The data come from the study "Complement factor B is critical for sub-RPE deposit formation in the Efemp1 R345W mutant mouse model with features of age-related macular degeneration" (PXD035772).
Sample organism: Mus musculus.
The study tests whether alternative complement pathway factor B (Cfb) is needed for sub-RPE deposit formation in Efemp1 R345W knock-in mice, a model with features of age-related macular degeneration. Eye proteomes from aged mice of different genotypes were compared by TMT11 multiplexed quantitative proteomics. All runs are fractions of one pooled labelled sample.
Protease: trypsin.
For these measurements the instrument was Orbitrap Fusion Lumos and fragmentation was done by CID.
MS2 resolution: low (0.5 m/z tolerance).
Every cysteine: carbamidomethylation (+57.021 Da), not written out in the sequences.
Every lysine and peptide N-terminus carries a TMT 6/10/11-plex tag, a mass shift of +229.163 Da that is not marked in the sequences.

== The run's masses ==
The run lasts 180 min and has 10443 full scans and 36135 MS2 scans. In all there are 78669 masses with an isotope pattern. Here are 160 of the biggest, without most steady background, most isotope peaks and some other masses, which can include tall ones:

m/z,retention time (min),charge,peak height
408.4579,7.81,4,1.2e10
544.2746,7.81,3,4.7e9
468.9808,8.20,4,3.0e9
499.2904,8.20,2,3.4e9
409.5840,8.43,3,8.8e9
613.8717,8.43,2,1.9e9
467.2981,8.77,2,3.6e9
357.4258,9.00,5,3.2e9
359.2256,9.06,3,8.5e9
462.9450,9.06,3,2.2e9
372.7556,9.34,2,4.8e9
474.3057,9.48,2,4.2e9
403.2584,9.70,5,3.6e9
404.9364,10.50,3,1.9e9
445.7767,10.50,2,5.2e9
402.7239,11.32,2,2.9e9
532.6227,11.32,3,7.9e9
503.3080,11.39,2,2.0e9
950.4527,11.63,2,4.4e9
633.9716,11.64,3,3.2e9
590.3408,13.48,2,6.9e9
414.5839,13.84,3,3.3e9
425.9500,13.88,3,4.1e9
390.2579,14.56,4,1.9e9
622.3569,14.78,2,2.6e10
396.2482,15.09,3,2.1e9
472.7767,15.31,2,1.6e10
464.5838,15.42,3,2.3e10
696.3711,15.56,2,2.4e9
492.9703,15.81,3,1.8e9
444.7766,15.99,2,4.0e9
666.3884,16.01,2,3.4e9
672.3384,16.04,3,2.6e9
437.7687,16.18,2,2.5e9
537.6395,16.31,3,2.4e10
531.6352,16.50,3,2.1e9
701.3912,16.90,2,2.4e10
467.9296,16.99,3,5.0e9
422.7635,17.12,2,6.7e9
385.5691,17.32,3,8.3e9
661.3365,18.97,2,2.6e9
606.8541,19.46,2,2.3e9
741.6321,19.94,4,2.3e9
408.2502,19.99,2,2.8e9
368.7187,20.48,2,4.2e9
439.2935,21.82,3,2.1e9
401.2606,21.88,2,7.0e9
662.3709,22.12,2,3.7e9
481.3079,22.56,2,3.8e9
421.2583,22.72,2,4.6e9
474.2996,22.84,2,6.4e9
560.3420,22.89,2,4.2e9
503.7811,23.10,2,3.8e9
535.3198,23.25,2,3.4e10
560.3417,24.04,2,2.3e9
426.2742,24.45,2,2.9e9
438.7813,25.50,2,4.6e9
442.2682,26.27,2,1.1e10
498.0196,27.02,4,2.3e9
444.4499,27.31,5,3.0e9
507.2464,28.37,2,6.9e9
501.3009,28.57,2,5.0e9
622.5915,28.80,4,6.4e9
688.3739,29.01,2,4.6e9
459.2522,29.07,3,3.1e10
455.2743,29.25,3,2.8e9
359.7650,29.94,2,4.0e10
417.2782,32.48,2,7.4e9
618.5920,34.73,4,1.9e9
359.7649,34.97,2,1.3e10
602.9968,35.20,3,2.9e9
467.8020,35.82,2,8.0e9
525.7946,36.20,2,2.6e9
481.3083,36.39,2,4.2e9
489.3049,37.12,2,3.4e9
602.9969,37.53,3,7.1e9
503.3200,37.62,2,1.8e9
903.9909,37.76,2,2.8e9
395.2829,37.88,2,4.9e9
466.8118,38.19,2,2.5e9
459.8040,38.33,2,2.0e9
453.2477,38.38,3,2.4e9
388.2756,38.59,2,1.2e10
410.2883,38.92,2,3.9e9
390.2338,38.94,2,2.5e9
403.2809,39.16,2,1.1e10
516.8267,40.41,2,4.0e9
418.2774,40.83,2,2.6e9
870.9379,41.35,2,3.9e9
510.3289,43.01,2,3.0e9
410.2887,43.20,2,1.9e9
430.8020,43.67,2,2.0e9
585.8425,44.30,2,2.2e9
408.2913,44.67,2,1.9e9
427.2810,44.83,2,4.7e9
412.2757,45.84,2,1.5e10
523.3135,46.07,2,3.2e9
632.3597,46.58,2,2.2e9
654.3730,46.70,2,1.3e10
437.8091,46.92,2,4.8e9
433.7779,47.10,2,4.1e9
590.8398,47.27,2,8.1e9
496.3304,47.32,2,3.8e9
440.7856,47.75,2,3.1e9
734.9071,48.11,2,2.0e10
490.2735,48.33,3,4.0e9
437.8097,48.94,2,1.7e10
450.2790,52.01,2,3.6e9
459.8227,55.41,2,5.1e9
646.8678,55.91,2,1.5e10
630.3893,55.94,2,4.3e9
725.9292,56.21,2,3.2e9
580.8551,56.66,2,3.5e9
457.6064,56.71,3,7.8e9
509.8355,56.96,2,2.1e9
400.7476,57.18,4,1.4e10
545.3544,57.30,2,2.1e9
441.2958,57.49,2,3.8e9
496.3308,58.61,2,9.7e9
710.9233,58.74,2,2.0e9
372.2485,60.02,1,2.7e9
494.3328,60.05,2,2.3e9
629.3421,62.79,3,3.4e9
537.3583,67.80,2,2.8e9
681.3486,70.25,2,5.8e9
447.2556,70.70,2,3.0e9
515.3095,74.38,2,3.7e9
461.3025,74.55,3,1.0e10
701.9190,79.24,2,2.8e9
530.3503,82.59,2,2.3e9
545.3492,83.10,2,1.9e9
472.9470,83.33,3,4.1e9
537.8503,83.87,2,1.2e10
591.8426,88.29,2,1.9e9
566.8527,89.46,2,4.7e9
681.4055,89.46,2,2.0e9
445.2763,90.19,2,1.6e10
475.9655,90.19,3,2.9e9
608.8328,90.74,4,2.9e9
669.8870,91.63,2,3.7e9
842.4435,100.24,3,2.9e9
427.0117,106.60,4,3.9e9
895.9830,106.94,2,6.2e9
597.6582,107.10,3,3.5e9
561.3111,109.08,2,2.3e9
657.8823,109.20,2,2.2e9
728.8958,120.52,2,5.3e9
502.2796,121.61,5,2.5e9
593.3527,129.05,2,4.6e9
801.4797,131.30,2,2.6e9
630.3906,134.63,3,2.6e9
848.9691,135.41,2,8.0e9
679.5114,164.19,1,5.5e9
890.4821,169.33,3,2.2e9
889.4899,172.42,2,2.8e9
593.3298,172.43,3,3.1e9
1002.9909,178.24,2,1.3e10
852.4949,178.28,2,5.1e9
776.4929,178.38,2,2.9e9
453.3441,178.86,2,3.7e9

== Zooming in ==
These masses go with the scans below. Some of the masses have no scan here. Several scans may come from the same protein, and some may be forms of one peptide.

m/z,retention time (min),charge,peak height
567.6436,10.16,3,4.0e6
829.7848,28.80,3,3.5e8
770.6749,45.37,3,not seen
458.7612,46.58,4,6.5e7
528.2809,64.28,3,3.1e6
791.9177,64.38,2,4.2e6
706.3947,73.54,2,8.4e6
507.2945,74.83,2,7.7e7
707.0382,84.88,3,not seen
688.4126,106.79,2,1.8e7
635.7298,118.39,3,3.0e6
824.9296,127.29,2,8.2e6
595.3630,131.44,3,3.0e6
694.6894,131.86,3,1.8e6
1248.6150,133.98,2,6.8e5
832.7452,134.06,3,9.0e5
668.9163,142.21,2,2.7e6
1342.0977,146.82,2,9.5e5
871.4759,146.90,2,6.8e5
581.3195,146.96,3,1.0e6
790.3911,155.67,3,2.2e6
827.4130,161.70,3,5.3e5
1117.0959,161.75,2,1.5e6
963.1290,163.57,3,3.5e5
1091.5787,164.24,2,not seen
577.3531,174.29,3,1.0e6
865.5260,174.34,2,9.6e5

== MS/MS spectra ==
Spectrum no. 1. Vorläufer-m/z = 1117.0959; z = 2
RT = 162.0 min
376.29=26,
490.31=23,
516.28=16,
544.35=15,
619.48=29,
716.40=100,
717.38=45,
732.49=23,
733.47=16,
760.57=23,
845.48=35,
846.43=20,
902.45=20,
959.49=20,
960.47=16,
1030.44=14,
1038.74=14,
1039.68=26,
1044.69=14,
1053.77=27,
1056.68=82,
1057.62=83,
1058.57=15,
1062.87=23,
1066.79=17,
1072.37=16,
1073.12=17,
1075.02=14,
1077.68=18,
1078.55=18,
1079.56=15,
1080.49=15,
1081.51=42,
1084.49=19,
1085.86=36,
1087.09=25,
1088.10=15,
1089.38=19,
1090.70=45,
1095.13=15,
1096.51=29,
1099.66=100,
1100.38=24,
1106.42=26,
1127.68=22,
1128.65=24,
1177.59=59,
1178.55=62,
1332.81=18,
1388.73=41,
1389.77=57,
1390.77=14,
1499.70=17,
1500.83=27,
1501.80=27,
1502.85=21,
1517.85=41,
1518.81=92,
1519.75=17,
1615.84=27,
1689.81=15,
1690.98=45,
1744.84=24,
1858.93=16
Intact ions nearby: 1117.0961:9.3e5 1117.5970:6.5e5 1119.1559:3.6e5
Peptide: TNVGDEGGFAPNILENK
Assignment confidence: very strong
Source protein: Alpha-enolase (Eno1, P17182)
Assigned peaks: 376.29 [y1] | 490.31 [y2] | 619.48 [y3] | 732.49 [y4] | 1056.68 [y7] | 1127.68 [y8] | 1517.85 [y12] | 1689.81 [y14] | 544.35 [b3] | 716.40 [b5] | 902.45 [b7] | 959.49 [b8] | 1106.42 [b9] | 1177.59 [b10] | 1501.80 [b13] | 1038.74 [y7-H2O] | 1039.68 [y7-NH3] | 1500.83 [y12-NH3] | 1615.84 [y13-NH3] | 516.28 [a3] | 1078.55 [a9] | 845.48 [b6 or y5] | 1388.73 [y11 or b12] | 717.38 [b5 isotope] | 1502.85 [b13 isotope]

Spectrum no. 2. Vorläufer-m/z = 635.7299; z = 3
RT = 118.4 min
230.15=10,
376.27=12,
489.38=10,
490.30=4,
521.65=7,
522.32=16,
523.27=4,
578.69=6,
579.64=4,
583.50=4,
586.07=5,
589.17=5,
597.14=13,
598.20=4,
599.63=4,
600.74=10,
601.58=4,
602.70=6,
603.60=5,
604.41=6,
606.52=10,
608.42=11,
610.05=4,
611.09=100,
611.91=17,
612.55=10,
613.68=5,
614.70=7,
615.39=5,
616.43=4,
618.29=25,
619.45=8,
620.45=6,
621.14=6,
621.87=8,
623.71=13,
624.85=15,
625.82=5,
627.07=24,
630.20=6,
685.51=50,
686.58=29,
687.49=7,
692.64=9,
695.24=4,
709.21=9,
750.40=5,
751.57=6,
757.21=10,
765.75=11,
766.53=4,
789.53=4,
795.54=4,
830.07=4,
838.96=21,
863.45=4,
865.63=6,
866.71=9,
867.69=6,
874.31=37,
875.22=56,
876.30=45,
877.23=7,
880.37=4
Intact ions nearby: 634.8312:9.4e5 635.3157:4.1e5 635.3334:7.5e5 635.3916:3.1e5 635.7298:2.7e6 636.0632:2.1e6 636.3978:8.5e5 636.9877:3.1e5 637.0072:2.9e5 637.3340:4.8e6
Peptide: YENNLKPVLK
Assignment confidence: very strong
Source protein: ATP-binding cassette sub-family C member 9 (Abcc9, P70170)
Assigned peaks: 376.27 [y1] | 489.38 [y2] | 685.51 [y4] | 692.64 [y8^2] | 757.21 [y9^2] | 522.32 [b2] | 750.40 [b4] | 863.45 [b5] | 611.09 [b6^2] | 709.21 [b8^2] | 765.75 [b9^2] | 618.29 [b3-H2O] | 608.42 [a3] | 523.27 [b2 isotope] | 619.45 [b3-H2O isotope] | 686.58 [y4 isotope]

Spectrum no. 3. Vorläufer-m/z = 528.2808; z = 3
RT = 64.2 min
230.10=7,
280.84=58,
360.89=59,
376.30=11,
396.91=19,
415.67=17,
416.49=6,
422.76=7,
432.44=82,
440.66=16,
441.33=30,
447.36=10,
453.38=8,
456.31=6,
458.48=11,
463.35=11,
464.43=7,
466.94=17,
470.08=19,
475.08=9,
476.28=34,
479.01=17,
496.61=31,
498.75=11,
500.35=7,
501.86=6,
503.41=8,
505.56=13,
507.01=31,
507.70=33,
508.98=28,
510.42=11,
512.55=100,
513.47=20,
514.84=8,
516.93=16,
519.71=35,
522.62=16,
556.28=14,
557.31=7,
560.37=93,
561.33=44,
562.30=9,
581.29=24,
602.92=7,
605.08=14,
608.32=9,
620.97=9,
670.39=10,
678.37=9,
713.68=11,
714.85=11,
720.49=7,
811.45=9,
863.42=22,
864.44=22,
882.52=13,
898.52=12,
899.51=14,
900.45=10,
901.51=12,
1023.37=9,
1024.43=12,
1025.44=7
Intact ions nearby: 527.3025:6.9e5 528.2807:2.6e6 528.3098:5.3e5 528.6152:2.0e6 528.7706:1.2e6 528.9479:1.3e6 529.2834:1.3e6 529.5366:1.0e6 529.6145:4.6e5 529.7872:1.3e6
Peptide: DYVAGGACPSK
Assignment confidence: very strong
Source protein: Retinol dehydrogenase 13 (Rdh13, Q8CEE7)
Assigned peaks: 376.30 [y1] | 463.35 [y2] | 560.37 [y3] | 280.84 [y3^2] | 720.49 [y4] | 360.89 [y4^2] | 453.38 [y7^2] | 678.37 [b4] | 863.42 [b7] | 432.44 [b7^2] | 1023.37 [b8] | 512.55 [b8^2] | 503.41 [b8-H2O^2] | 522.62 [parent-H2O^3] | 561.33 [y3 isotope]

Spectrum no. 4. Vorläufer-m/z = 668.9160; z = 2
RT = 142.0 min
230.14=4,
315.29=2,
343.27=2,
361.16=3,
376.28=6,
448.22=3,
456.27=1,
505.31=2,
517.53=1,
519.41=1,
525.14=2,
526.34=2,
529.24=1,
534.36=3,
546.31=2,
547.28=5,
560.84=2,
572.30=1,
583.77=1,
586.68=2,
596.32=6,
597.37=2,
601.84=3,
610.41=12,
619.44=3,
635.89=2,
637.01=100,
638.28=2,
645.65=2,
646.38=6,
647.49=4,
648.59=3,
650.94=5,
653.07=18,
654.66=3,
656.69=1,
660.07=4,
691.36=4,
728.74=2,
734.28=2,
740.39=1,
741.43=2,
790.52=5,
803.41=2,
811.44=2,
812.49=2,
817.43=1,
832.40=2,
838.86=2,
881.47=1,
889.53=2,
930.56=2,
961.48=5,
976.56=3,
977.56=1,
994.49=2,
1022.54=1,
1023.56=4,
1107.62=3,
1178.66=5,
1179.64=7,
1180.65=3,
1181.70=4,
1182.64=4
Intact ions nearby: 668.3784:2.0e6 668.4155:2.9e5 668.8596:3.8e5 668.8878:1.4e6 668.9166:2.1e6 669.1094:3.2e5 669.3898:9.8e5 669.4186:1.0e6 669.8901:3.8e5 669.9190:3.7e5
Peptide: ILM(+15.99)SLSAK
Assignment confidence: strong
Source protein: Inositol polyphosphate-5-phosphatase A (Inpp5a, Q7TNC9)
Assigned peaks: 376.28 [y1] | 534.36 [y3] | 343.27 [b1] | 961.48 [b7] | 976.56 [y7-H2O] | 660.07 [parent-H2O^2]

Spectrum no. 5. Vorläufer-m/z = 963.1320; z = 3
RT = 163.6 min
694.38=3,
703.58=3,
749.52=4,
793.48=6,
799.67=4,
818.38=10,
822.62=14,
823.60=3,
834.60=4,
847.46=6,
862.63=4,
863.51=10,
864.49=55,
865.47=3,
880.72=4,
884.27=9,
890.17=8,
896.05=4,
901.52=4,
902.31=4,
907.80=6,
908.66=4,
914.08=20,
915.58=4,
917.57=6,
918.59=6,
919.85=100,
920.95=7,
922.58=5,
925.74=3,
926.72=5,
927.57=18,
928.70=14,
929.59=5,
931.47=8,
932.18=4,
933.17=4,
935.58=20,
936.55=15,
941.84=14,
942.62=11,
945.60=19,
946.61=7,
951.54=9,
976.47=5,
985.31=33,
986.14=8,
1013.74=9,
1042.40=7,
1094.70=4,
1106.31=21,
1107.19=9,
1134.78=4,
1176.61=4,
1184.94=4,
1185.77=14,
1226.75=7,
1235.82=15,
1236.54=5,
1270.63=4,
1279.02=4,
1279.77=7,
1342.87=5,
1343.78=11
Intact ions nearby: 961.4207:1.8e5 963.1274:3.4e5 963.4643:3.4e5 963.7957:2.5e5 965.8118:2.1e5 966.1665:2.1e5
Peptide: AVLASMDNENMHTPDIGGQGTTSQAI
Assignment confidence: very strong
Source protein: Isocitrate dehydrogenase [NAD] subunit gamma 1, mitochondrial (Idh3g, P70404)
Assigned peaks: 864.49 [y17^2] | 917.57 [b7] | 822.62 [b13^2] | 985.31 [b16^2] | 1013.74 [b17^2] | 1106.31 [b19^2] | 1235.82 [b22^2 or y24-H2O^2]

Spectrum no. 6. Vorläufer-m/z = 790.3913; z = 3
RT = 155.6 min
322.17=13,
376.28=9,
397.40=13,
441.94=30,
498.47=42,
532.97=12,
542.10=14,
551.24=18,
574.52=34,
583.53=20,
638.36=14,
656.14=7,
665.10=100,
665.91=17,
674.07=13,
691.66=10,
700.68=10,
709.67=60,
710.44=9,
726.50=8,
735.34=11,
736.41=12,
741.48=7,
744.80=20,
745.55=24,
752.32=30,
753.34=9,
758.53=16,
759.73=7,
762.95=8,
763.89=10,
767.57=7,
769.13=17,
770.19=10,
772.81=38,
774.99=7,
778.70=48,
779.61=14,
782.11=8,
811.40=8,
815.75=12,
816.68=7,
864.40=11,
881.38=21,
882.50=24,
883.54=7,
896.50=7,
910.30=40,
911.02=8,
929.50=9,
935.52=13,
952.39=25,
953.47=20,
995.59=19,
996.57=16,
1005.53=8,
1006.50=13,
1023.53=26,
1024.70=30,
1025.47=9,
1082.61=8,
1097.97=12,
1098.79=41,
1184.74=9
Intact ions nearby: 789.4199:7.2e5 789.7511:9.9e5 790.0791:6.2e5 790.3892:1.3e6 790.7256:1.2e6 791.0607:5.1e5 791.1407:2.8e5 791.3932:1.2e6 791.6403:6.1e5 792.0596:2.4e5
Peptide: GPP(+15.99)GVSAALSTYAAENSDNFR
Assignment confidence: moderate
Source protein: Collagen alpha-1(XVII) chain (Col17a1, Q07563), if the peptide is right
Assigned peaks: 322.17 [y2] | 551.24 [y4] | 638.36 [y5] | 752.32 [y6] | 881.38 [y7] | 952.39 [y8] | 1023.53 [y9] | 811.40 [b7] | 882.50 [b8] | 995.59 [b9] | 498.47 [b9^2] | 1082.61 [b10] | 542.10 [b10^2] | 674.07 [b12^2] | 709.67 [b13^2] | 910.30 [b17^2] | 1024.70 [b19^2] | 1097.97 [b20^2] | 1005.53 [y9-H2O] | 532.97 [b10-H2O^2] | 583.53 [b11-H2O^2] | 665.10 [b12-H2O^2] | 735.34 [y6-NH3 or y13-H2O^2] | 744.80 [b14^2 or y13^2] | 864.40 [y7-NH3 or b8-H2O] | 753.34 [y6 isotope] | 883.54 [b8 isotope]

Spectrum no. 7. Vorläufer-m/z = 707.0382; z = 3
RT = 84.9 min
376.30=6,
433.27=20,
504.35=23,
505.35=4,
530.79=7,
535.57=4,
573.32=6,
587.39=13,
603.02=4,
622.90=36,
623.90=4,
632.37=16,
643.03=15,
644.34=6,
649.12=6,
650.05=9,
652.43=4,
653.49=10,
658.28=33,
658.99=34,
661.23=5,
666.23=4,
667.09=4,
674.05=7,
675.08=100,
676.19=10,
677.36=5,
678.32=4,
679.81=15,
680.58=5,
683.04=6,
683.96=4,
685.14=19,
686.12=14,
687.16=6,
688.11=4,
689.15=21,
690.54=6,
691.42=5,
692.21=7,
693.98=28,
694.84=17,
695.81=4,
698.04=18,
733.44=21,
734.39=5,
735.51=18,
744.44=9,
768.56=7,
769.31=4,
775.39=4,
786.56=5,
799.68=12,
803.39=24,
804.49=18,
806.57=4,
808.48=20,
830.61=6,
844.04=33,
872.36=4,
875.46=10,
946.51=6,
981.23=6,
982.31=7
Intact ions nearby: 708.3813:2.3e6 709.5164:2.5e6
Peptide: YDGTHPCLAAATQAGK
Assignment confidence: very strong
Source protein: BBSome complex member BBS2 (Bbs2, Q9CWF6)
Assigned peaks: 376.30 [y1] | 433.27 [y2] | 504.35 [y3] | 632.37 [y4] | 733.44 [y5] | 804.49 [y6] | 875.46 [y7] | 946.51 [y8] | 658.99 [y11^2] | 806.57 [y14^2] | 666.23 [b4] | 803.39 [b5] | 587.39 [b8^2] | 622.90 [b9^2] | 658.28 [b10^2] | 693.98 [b11^2] | 744.44 [b12^2] | 808.48 [b13^2] | 844.04 [b14^2] | 735.51 [b12-H2O^2] | 505.35 [y3 isotope] | 734.39 [y5 isotope]

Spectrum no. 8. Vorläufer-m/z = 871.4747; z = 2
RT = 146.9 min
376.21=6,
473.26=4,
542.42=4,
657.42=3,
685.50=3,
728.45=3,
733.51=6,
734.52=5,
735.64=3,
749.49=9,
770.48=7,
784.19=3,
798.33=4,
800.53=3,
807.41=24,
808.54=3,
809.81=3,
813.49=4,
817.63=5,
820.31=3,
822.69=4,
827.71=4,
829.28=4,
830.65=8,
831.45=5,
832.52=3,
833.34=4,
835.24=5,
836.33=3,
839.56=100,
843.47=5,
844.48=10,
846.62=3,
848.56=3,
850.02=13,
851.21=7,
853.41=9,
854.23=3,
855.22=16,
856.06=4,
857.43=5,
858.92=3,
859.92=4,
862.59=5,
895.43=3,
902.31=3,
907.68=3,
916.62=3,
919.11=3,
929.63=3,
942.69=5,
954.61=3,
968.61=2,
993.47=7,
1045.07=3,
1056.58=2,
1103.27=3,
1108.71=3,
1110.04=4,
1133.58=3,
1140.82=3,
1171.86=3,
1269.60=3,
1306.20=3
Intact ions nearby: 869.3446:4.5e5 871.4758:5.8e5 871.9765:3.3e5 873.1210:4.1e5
Peptide: QYLDEDM(+15.99)LLK
Assignment confidence: strong
Source protein: Secretogranin-2 (Scg2, Q03517)
Assigned peaks: 376.21 [y1] | 1108.71 [y7] | 749.49 [y4 or b4]

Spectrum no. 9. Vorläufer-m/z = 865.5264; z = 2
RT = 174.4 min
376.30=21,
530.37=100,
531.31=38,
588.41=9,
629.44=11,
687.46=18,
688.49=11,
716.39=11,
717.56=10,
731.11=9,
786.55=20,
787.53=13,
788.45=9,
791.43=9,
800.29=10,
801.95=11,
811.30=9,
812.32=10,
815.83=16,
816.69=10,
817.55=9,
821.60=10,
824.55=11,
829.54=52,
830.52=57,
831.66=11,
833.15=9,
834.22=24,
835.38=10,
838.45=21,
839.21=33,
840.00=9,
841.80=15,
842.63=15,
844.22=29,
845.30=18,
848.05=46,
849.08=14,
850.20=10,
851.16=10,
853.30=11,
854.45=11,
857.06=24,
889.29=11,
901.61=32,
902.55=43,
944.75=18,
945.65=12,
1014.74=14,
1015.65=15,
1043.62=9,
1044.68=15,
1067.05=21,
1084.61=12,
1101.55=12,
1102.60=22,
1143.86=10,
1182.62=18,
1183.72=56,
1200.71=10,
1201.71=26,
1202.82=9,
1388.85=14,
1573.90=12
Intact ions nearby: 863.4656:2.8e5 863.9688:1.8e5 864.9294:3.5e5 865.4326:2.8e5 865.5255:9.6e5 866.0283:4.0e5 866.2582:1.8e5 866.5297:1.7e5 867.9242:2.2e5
Peptide: LGSTVVDLSVPGK
Assignment confidence: very strong
Source protein: Threonylcarbamoyl-AMP synthase (Yrdc, Q3U5F4)
Assigned peaks: 376.30 [y1] | 530.37 [y3] | 629.44 [y4] | 716.39 [y5] | 829.54 [y6] | 1043.62 [y8] | 588.41 [b4] | 687.46 [b5] | 786.55 [b6] | 901.61 [b7] | 1014.74 [b8] | 1101.55 [b9] | 1200.71 [b10] | 1182.62 [b10-H2O] | 531.31 [y3 isotope] | 688.49 [b5 isotope] | 787.53 [b6 isotope]

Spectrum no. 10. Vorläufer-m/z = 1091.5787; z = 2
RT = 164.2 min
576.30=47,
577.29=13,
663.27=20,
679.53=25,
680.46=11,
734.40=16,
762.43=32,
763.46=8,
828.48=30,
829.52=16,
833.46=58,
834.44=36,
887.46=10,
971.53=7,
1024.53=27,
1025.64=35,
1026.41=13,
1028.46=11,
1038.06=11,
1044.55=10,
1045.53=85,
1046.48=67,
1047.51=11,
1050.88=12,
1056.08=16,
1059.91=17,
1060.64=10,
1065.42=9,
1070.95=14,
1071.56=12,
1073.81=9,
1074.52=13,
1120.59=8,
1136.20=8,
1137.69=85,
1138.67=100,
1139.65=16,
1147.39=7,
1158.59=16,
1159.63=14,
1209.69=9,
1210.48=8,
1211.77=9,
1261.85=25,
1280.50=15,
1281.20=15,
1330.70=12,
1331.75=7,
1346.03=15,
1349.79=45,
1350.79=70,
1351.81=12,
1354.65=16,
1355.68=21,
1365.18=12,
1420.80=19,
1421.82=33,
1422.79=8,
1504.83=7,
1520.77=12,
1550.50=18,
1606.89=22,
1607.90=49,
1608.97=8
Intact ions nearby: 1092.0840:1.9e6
Peptide: GSSDSVAPDLPVPTLSAPSR
Assignment confidence: strong
Source protein: LIM domain only 7 (Lmo7, A0AAQ4VMW3)
Assigned peaks: 828.48 [y8] | 1024.53 [y10] | 1137.69 [y11] | 1349.79 [y13] | 1420.80 [y14] | 1606.89 [y16] | 576.30 [b4] | 663.27 [b5] | 762.43 [b6] | 833.46 [b7] | 1045.53 [b9] | 1158.59 [b10] | 1354.65 [b12] | 1120.59 [y11-NH3] | 734.40 [a6] | 577.29 [b4 isotope] | 763.46 [b6 isotope] | 829.52 [y8 isotope] | 834.44 [b7 isotope] | 1046.48 [b9 isotope] | 1159.63 [b10 isotope]

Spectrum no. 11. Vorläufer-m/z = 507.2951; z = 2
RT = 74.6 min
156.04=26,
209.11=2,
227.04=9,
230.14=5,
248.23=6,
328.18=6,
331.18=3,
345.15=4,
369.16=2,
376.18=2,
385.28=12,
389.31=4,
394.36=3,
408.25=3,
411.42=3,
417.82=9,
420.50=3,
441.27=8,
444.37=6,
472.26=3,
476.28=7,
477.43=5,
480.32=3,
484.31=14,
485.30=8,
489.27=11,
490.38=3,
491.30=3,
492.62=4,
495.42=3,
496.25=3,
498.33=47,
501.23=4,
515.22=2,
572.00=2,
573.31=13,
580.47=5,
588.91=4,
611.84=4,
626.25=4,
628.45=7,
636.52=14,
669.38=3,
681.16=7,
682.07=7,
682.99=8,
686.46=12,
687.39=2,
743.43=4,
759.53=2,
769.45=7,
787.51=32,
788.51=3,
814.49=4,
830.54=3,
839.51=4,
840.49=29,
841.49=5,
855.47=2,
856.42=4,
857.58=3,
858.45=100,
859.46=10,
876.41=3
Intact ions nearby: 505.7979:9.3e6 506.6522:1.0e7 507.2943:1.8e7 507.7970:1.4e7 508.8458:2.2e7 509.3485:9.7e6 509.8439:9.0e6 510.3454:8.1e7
Peptide: TIELTAH
Assignment confidence: very strong
Source protein: Aquaporin-5 (Aqp5, Q9WTY4)
Assigned peaks: 156.04 [y1] | 227.04 [y2] | 328.18 [y3] | 441.27 [y4] | 331.18 [b1] | 444.37 [b2] | 573.31 [b3] | 686.46 [b4] | 787.51 [b5] | 858.45 [b6] | 209.11 [y2-H2O] | 769.45 [b5-H2O] | 840.49 [b6-H2O] | 830.54 [a6] | 498.33 [parent-H2O^2] | 687.39 [b4 isotope] | 788.51 [b5 isotope] | 841.49 [b6-H2O isotope] | 859.46 [b6 isotope]

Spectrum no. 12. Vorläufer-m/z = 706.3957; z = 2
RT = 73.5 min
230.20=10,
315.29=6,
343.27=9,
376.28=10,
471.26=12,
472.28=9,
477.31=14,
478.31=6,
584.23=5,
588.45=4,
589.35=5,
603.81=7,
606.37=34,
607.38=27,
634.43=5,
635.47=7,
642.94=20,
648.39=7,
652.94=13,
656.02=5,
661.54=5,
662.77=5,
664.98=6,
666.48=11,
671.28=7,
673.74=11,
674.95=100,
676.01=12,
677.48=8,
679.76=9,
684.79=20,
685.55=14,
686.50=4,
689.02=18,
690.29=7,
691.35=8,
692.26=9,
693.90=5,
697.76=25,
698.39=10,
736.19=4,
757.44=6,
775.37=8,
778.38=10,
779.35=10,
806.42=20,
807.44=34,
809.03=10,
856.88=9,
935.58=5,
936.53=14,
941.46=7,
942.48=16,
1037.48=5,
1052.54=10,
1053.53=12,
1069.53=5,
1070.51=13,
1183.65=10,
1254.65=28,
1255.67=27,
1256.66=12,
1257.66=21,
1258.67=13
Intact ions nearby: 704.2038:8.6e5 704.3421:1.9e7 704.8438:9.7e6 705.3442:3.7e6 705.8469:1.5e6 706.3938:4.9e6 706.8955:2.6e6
Peptide: LQYGDETK
Assignment confidence: very strong
Source protein: Sickle tail protein (Skt, A2AQ25)
Assigned peaks: 376.28 [y1] | 477.31 [y2] | 778.38 [y5] | 941.46 [y6] | 1069.53 [y7] | 343.27 [b1] | 471.26 [b2] | 634.43 [b3] | 691.35 [b4] | 806.42 [b5] | 935.58 [b6] | 588.45 [y3-H2O] | 589.35 [y3-NH3] | 1052.54 [y7-NH3] | 315.29 [a1] | 606.37 [y3 or a3] | 478.31 [y2 isotope]

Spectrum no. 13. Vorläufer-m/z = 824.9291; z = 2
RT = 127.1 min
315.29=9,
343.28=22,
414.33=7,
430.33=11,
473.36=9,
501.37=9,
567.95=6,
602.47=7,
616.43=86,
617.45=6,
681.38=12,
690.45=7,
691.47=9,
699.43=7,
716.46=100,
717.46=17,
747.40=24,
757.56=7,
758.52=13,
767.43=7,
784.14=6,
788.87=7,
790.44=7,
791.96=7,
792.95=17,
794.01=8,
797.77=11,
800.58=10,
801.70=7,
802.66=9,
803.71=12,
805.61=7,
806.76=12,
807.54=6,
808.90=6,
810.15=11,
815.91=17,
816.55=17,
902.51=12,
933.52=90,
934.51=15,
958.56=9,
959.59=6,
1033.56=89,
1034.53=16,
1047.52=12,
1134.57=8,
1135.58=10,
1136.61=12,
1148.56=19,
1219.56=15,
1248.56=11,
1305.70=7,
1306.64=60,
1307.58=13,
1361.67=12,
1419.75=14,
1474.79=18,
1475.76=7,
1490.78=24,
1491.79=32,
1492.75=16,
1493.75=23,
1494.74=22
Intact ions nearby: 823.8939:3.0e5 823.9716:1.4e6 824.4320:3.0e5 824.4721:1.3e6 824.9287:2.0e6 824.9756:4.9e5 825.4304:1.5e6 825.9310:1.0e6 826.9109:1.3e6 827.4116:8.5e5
Peptide: LSADMADNSNLIR
Assignment confidence: very strong
Source protein: BBSome complex member BBS2 (Bbs2, Q9CWF6)
Assigned peaks: 602.47 [y5] | 716.46 [y6] | 902.51 [y8] | 1033.56 [y9] | 1148.56 [y10] | 1219.56 [y11] | 1306.64 [y12] | 343.28 [b1] | 430.33 [b2] | 501.37 [b3] | 616.43 [b4] | 747.40 [b5] | 933.52 [b7] | 1047.52 [b8] | 1134.57 [b9] | 1248.56 [b10] | 1361.67 [b11] | 1474.79 [b12] | 699.43 [y6-NH3] | 315.29 [a1] | 473.36 [a3] | 790.44 [a6] | 815.91 [parent-H2O^2] | 617.45 [b4 isotope] | 717.46 [y6 isotope] | 934.51 [b7 isotope] | 1034.53 [y9 isotope] | 1307.58 [y12 isotope] | 1475.76 [b12 isotope]

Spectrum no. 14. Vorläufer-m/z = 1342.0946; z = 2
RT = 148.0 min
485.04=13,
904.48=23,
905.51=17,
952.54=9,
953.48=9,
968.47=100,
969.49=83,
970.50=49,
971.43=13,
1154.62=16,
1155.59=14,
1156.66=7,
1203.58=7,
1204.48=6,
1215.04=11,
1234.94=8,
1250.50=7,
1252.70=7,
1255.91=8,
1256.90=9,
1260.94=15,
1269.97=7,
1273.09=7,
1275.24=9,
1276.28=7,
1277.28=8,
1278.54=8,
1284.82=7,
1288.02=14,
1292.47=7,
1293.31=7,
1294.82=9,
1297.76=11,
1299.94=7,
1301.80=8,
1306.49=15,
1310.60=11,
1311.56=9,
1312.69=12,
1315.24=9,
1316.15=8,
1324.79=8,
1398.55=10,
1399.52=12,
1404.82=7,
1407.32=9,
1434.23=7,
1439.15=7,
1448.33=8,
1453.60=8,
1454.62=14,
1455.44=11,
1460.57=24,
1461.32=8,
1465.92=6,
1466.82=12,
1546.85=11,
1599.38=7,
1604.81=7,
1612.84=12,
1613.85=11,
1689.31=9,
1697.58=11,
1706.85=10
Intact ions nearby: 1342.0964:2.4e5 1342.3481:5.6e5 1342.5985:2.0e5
Peptide: not identified

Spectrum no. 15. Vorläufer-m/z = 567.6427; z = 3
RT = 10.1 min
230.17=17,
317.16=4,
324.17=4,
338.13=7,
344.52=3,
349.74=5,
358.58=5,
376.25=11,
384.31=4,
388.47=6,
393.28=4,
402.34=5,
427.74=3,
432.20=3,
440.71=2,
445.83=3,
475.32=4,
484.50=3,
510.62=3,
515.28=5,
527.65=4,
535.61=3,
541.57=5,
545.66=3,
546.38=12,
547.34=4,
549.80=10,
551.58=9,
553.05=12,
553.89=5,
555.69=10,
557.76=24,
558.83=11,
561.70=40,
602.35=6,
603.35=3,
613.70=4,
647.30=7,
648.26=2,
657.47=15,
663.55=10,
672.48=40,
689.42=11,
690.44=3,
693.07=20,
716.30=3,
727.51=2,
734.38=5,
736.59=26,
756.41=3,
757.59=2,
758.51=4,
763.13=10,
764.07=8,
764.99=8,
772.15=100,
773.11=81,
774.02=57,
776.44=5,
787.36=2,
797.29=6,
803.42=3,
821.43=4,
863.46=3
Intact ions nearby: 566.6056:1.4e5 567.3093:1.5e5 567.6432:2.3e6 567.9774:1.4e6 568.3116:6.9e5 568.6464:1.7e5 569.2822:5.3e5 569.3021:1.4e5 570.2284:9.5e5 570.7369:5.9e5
Peptide: SASATSSSSSSRK
Assignment confidence: very strong
Source protein: Cyclin-dependent kinase 13 (Cdk13, Q69ZA1)
Assigned peaks: 376.25 [y1] | 440.71 [y6^2] | 657.47 [y11^2] | 693.07 [y12^2] | 317.16 [b1] | 546.38 [b4] | 647.30 [b5] | 734.38 [b6] | 821.43 [b7] | 663.55 [b12^2] | 689.42 [y4-NH3] | 561.70 [parent-H2O^3] | 547.34 [b4 isotope] | 648.26 [b5 isotope] | 690.44 [y4-NH3 isotope]

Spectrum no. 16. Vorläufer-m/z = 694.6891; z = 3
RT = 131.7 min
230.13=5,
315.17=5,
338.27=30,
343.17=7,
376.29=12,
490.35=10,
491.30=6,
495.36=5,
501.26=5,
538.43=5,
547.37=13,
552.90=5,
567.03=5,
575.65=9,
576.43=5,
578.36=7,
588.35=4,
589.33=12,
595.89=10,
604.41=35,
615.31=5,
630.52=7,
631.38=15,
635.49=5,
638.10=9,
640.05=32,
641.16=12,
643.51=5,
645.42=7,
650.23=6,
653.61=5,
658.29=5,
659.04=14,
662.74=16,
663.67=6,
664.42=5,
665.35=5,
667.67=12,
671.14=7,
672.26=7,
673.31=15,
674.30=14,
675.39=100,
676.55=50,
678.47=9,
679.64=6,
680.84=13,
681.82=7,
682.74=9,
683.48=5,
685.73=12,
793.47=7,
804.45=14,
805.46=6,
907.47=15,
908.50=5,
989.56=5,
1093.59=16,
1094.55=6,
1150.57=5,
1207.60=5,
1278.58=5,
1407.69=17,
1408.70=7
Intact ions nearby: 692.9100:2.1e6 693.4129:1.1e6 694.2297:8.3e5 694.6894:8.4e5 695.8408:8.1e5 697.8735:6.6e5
Peptide: LASEYNWGGAEPSDK
Assignment confidence: very strong
Source protein: N-terminal kinase-like protein (Scyl1, Q9EQC5)
Assigned peaks: 376.29 [y1] | 578.36 [y3] | 675.39 [y4] | 338.27 [y4^2] | 804.45 [y5] | 989.56 [y8] | 495.36 [y8^2] | 588.35 [y9^2] | 645.42 [y10^2] | 343.17 [b1] | 501.26 [b3] | 630.52 [b4] | 793.47 [b5] | 907.47 [b6] | 1093.59 [b7] | 547.37 [b7^2] | 1150.57 [b8] | 575.65 [b8^2] | 1207.60 [b9] | 604.41 [b9^2] | 1278.58 [b10] | 640.05 [b10^2] | 1407.69 [b11] | 658.29 [y4-NH3] | 538.43 [b7-H2O^2] | 676.55 [y4 isotope] | 805.46 [y5 isotope] | 908.50 [b6 isotope] | 1094.55 [b7 isotope] | 1408.70 [b11 isotope]

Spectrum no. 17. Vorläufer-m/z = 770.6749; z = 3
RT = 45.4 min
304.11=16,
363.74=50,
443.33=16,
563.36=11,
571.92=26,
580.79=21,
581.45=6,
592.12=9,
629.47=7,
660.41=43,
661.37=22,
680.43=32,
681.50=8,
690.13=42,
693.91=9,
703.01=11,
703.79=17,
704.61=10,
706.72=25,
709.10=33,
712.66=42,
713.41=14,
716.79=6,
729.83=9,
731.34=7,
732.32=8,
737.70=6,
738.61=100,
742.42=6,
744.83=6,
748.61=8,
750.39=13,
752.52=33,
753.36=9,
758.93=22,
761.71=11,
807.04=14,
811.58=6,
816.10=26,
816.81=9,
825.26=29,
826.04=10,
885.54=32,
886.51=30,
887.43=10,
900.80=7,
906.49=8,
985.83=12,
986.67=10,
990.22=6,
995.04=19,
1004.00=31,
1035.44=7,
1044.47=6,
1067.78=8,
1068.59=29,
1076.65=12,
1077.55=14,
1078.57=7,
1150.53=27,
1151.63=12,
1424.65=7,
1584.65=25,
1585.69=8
Peptide: GTYEPEEDW(+3.99)EDHREER
Assignment confidence: weak
Source protein: Aquaporin-5 (Aqp5, Q9WTY4), if the peptide is right
Assigned peaks: 304.11 [y2] | 363.74 [y5^2] | 580.79 [y8^2] | 703.01 [y10^2] | 816.10 [y12^2] | 680.43 [b4] | 906.49 [b6] | 1035.44 [b7] | 1150.53 [b8] | 1584.65 [b11] | 1004.00 [b14^2] | 1068.59 [b15^2] | 712.66 [b15^3] | 571.92 [y8-H2O^2] | 629.47 [y9-H2O^2] | 693.91 [y10-H2O^2] | 807.04 [y12-H2O^2] | 995.04 [b14-H2O^2] | 681.50 [b4 isotope] | 1151.63 [b8 isotope] | 1585.69 [b11 isotope]

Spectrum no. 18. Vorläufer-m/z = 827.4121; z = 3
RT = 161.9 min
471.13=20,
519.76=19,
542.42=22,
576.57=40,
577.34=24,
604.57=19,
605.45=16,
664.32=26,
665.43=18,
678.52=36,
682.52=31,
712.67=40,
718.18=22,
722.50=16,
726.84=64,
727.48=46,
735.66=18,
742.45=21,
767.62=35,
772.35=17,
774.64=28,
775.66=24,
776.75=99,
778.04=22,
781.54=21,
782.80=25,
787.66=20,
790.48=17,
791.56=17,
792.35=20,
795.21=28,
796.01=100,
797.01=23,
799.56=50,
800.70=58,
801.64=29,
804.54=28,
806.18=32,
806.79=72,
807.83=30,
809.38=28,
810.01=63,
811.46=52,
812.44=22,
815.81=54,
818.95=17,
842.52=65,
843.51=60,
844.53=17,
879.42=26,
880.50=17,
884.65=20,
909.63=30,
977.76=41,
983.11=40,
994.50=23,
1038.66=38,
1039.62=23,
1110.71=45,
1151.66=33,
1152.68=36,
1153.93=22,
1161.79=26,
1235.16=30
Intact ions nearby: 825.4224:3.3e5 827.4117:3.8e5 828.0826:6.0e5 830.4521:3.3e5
Peptide: QLEGGQPVIGFDMGGTSTDVSR
Assignment confidence: strong
Source protein: 5-oxoprolinase (Oplah, Q8K010)
Assigned peaks: 664.32 [y6] | 879.42 [y9] | 842.52 [b6] | 1038.66 [b8] | 1151.66 [b9] | 678.52 [b11^2] | 880.50 [y9 isotope] | 1039.62 [b8 isotope]

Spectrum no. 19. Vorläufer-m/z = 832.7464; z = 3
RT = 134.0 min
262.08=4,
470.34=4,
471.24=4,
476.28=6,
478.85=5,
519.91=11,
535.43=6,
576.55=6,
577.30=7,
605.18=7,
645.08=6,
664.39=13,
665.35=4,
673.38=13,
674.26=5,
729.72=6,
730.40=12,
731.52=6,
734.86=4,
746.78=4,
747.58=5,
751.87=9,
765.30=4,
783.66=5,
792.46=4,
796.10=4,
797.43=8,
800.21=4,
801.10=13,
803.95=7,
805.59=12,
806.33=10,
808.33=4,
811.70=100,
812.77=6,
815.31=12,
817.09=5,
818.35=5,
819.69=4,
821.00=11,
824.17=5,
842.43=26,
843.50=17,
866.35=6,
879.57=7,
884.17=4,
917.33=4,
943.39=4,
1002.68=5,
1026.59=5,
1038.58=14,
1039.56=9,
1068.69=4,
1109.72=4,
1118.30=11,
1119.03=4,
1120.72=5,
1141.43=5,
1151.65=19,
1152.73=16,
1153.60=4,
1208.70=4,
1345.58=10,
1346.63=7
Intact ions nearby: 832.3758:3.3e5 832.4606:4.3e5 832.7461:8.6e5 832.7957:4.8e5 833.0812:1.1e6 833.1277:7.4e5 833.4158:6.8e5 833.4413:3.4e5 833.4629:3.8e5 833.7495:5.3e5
Compared with scan 18, the neutral mass is about 16.00 Da heavier. The peaks in common include that scan's b6, b8, b9, y6 and y9.
Peptide: QLEGGQPVIGFDM(+15.99)GGTSTDVSR
Assignment confidence: very strong
Source protein: 5-oxoprolinase (Oplah, Q8K010)
Assigned peaks: 262.08 [y2] | 476.28 [y4] | 577.30 [y5] | 664.39 [y6] | 765.30 [y7] | 879.57 [y9] | 1026.59 [y10] | 1141.43 [y11] | 1345.58 [y13] | 673.38 [y13^2] | 842.43 [b6] | 1038.58 [b8] | 519.91 [b8^2] | 1151.65 [b9] | 1208.70 [b10] | 1068.69 [b19^2] | 1118.30 [b20^2] | 665.35 [y6 isotope] | 843.50 [b6 isotope] | 1039.56 [b8 isotope] | 1152.73 [b9 isotope] | 1346.63 [y13 isotope]

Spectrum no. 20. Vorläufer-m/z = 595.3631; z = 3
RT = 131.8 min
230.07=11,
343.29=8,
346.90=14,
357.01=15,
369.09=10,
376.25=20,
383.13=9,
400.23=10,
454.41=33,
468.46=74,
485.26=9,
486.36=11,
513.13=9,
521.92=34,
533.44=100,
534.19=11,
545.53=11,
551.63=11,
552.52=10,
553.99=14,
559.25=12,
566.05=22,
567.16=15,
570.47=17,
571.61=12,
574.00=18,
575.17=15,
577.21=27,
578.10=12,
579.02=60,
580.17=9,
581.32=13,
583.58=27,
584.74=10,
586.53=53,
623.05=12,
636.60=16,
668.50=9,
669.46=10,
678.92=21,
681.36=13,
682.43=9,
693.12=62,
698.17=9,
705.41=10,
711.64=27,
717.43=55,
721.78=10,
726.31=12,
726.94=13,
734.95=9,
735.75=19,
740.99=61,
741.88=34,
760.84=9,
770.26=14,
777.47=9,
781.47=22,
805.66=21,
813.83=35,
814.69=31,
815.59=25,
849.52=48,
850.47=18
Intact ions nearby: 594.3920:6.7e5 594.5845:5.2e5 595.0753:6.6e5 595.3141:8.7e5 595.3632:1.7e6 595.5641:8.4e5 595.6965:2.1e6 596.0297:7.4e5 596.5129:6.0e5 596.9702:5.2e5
Peptide: LLRPPEPAPALPGAR
Assignment confidence: very strong
Source protein: Threonylcarbamoyl-AMP synthase (Yrdc, Q3U5F4)
Assigned peaks: 400.23 [y4] | 513.13 [y5] | 681.36 [y7] | 849.52 [y9] | 343.29 [b1] | 468.46 [b6^2] | 636.60 [b10^2] | 693.12 [b11^2] | 770.26 [b13^2] | 805.66 [b14^2] | 850.47 [y9 isotope]

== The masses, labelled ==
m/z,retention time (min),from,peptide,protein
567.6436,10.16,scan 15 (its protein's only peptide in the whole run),SASATSSSSSSRK,Cdk13 (rests on one peptide)
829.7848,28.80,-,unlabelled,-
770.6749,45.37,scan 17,GTYEPEEDW(+3.99)EDHREER (only a guess),"Aqp5, if the peptide is right"
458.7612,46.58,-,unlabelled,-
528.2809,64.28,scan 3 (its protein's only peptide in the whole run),DYVAGGACPSK,Rdh13 (rests on one peptide)
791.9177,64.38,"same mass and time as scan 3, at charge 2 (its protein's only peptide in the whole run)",DYVAGGACPSK,Rdh13 (rests on one peptide)
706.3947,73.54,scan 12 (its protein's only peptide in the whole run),LQYGDETK,Skt (rests on one peptide)
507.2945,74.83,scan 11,TIELTAH,Aqp5
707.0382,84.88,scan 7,YDGTHPCLAAATQAGK,Bbs2
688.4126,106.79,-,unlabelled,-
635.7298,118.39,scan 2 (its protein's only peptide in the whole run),YENNLKPVLK,Abcc9 (rests on one peptide)
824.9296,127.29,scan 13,LSADMADNSNLIR,Bbs2
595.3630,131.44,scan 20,LLRPPEPAPALPGAR,Yrdc
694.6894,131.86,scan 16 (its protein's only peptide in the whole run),LASEYNWGGAEPSDK,Scyl1 (rests on one peptide)
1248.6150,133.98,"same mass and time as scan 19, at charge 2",QLEGGQPVIGFDM(+15.99)GGTSTDVSR,Oplah
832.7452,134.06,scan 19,QLEGGQPVIGFDM(+15.99)GGTSTDVSR,Oplah
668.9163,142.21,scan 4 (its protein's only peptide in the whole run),ILM(+15.99)SLSAK,Inpp5a (rests on one peptide)
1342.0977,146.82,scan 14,unlabelled,-
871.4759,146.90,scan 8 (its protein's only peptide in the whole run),QYLDEDM(+15.99)LLK,Scg2 (rests on one peptide)
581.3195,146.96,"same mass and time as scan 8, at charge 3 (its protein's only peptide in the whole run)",QYLDEDM(+15.99)LLK,Scg2 (rests on one peptide)
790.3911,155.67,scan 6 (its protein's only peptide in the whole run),GPP(+15.99)GVSAALSTYAAENSDNFR (uncertain),"Col17a1, if the peptide is right (rests on one peptide)"
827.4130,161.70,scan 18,QLEGGQPVIGFDMGGTSTDVSR,Oplah
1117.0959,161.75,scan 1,TNVGDEGGFAPNILENK,Eno1
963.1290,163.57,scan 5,AVLASMDNENMHTPDIGGQGTTSQAI,Idh3g
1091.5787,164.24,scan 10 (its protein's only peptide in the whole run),GSSDSVAPDLPVPTLSAPSR,Lmo7 (rests on one peptide)
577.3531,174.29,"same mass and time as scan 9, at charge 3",LGSTVVDLSVPGK,Yrdc
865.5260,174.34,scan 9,LGSTVVDLSVPGK,Yrdc

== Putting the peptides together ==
- Scans 7 and 13: 2 peptides of BBSome complex member BBS2 (Bbs2, Q9CWF6). These scans cover residues 24-39 and 610-622 of its 721 residues.
- Scans 9 and 20: 2 peptides of Threonylcarbamoyl-AMP synthase (Yrdc, Q3U5F4). These scans cover residues 33-47 and 237-249 of its 280 residues.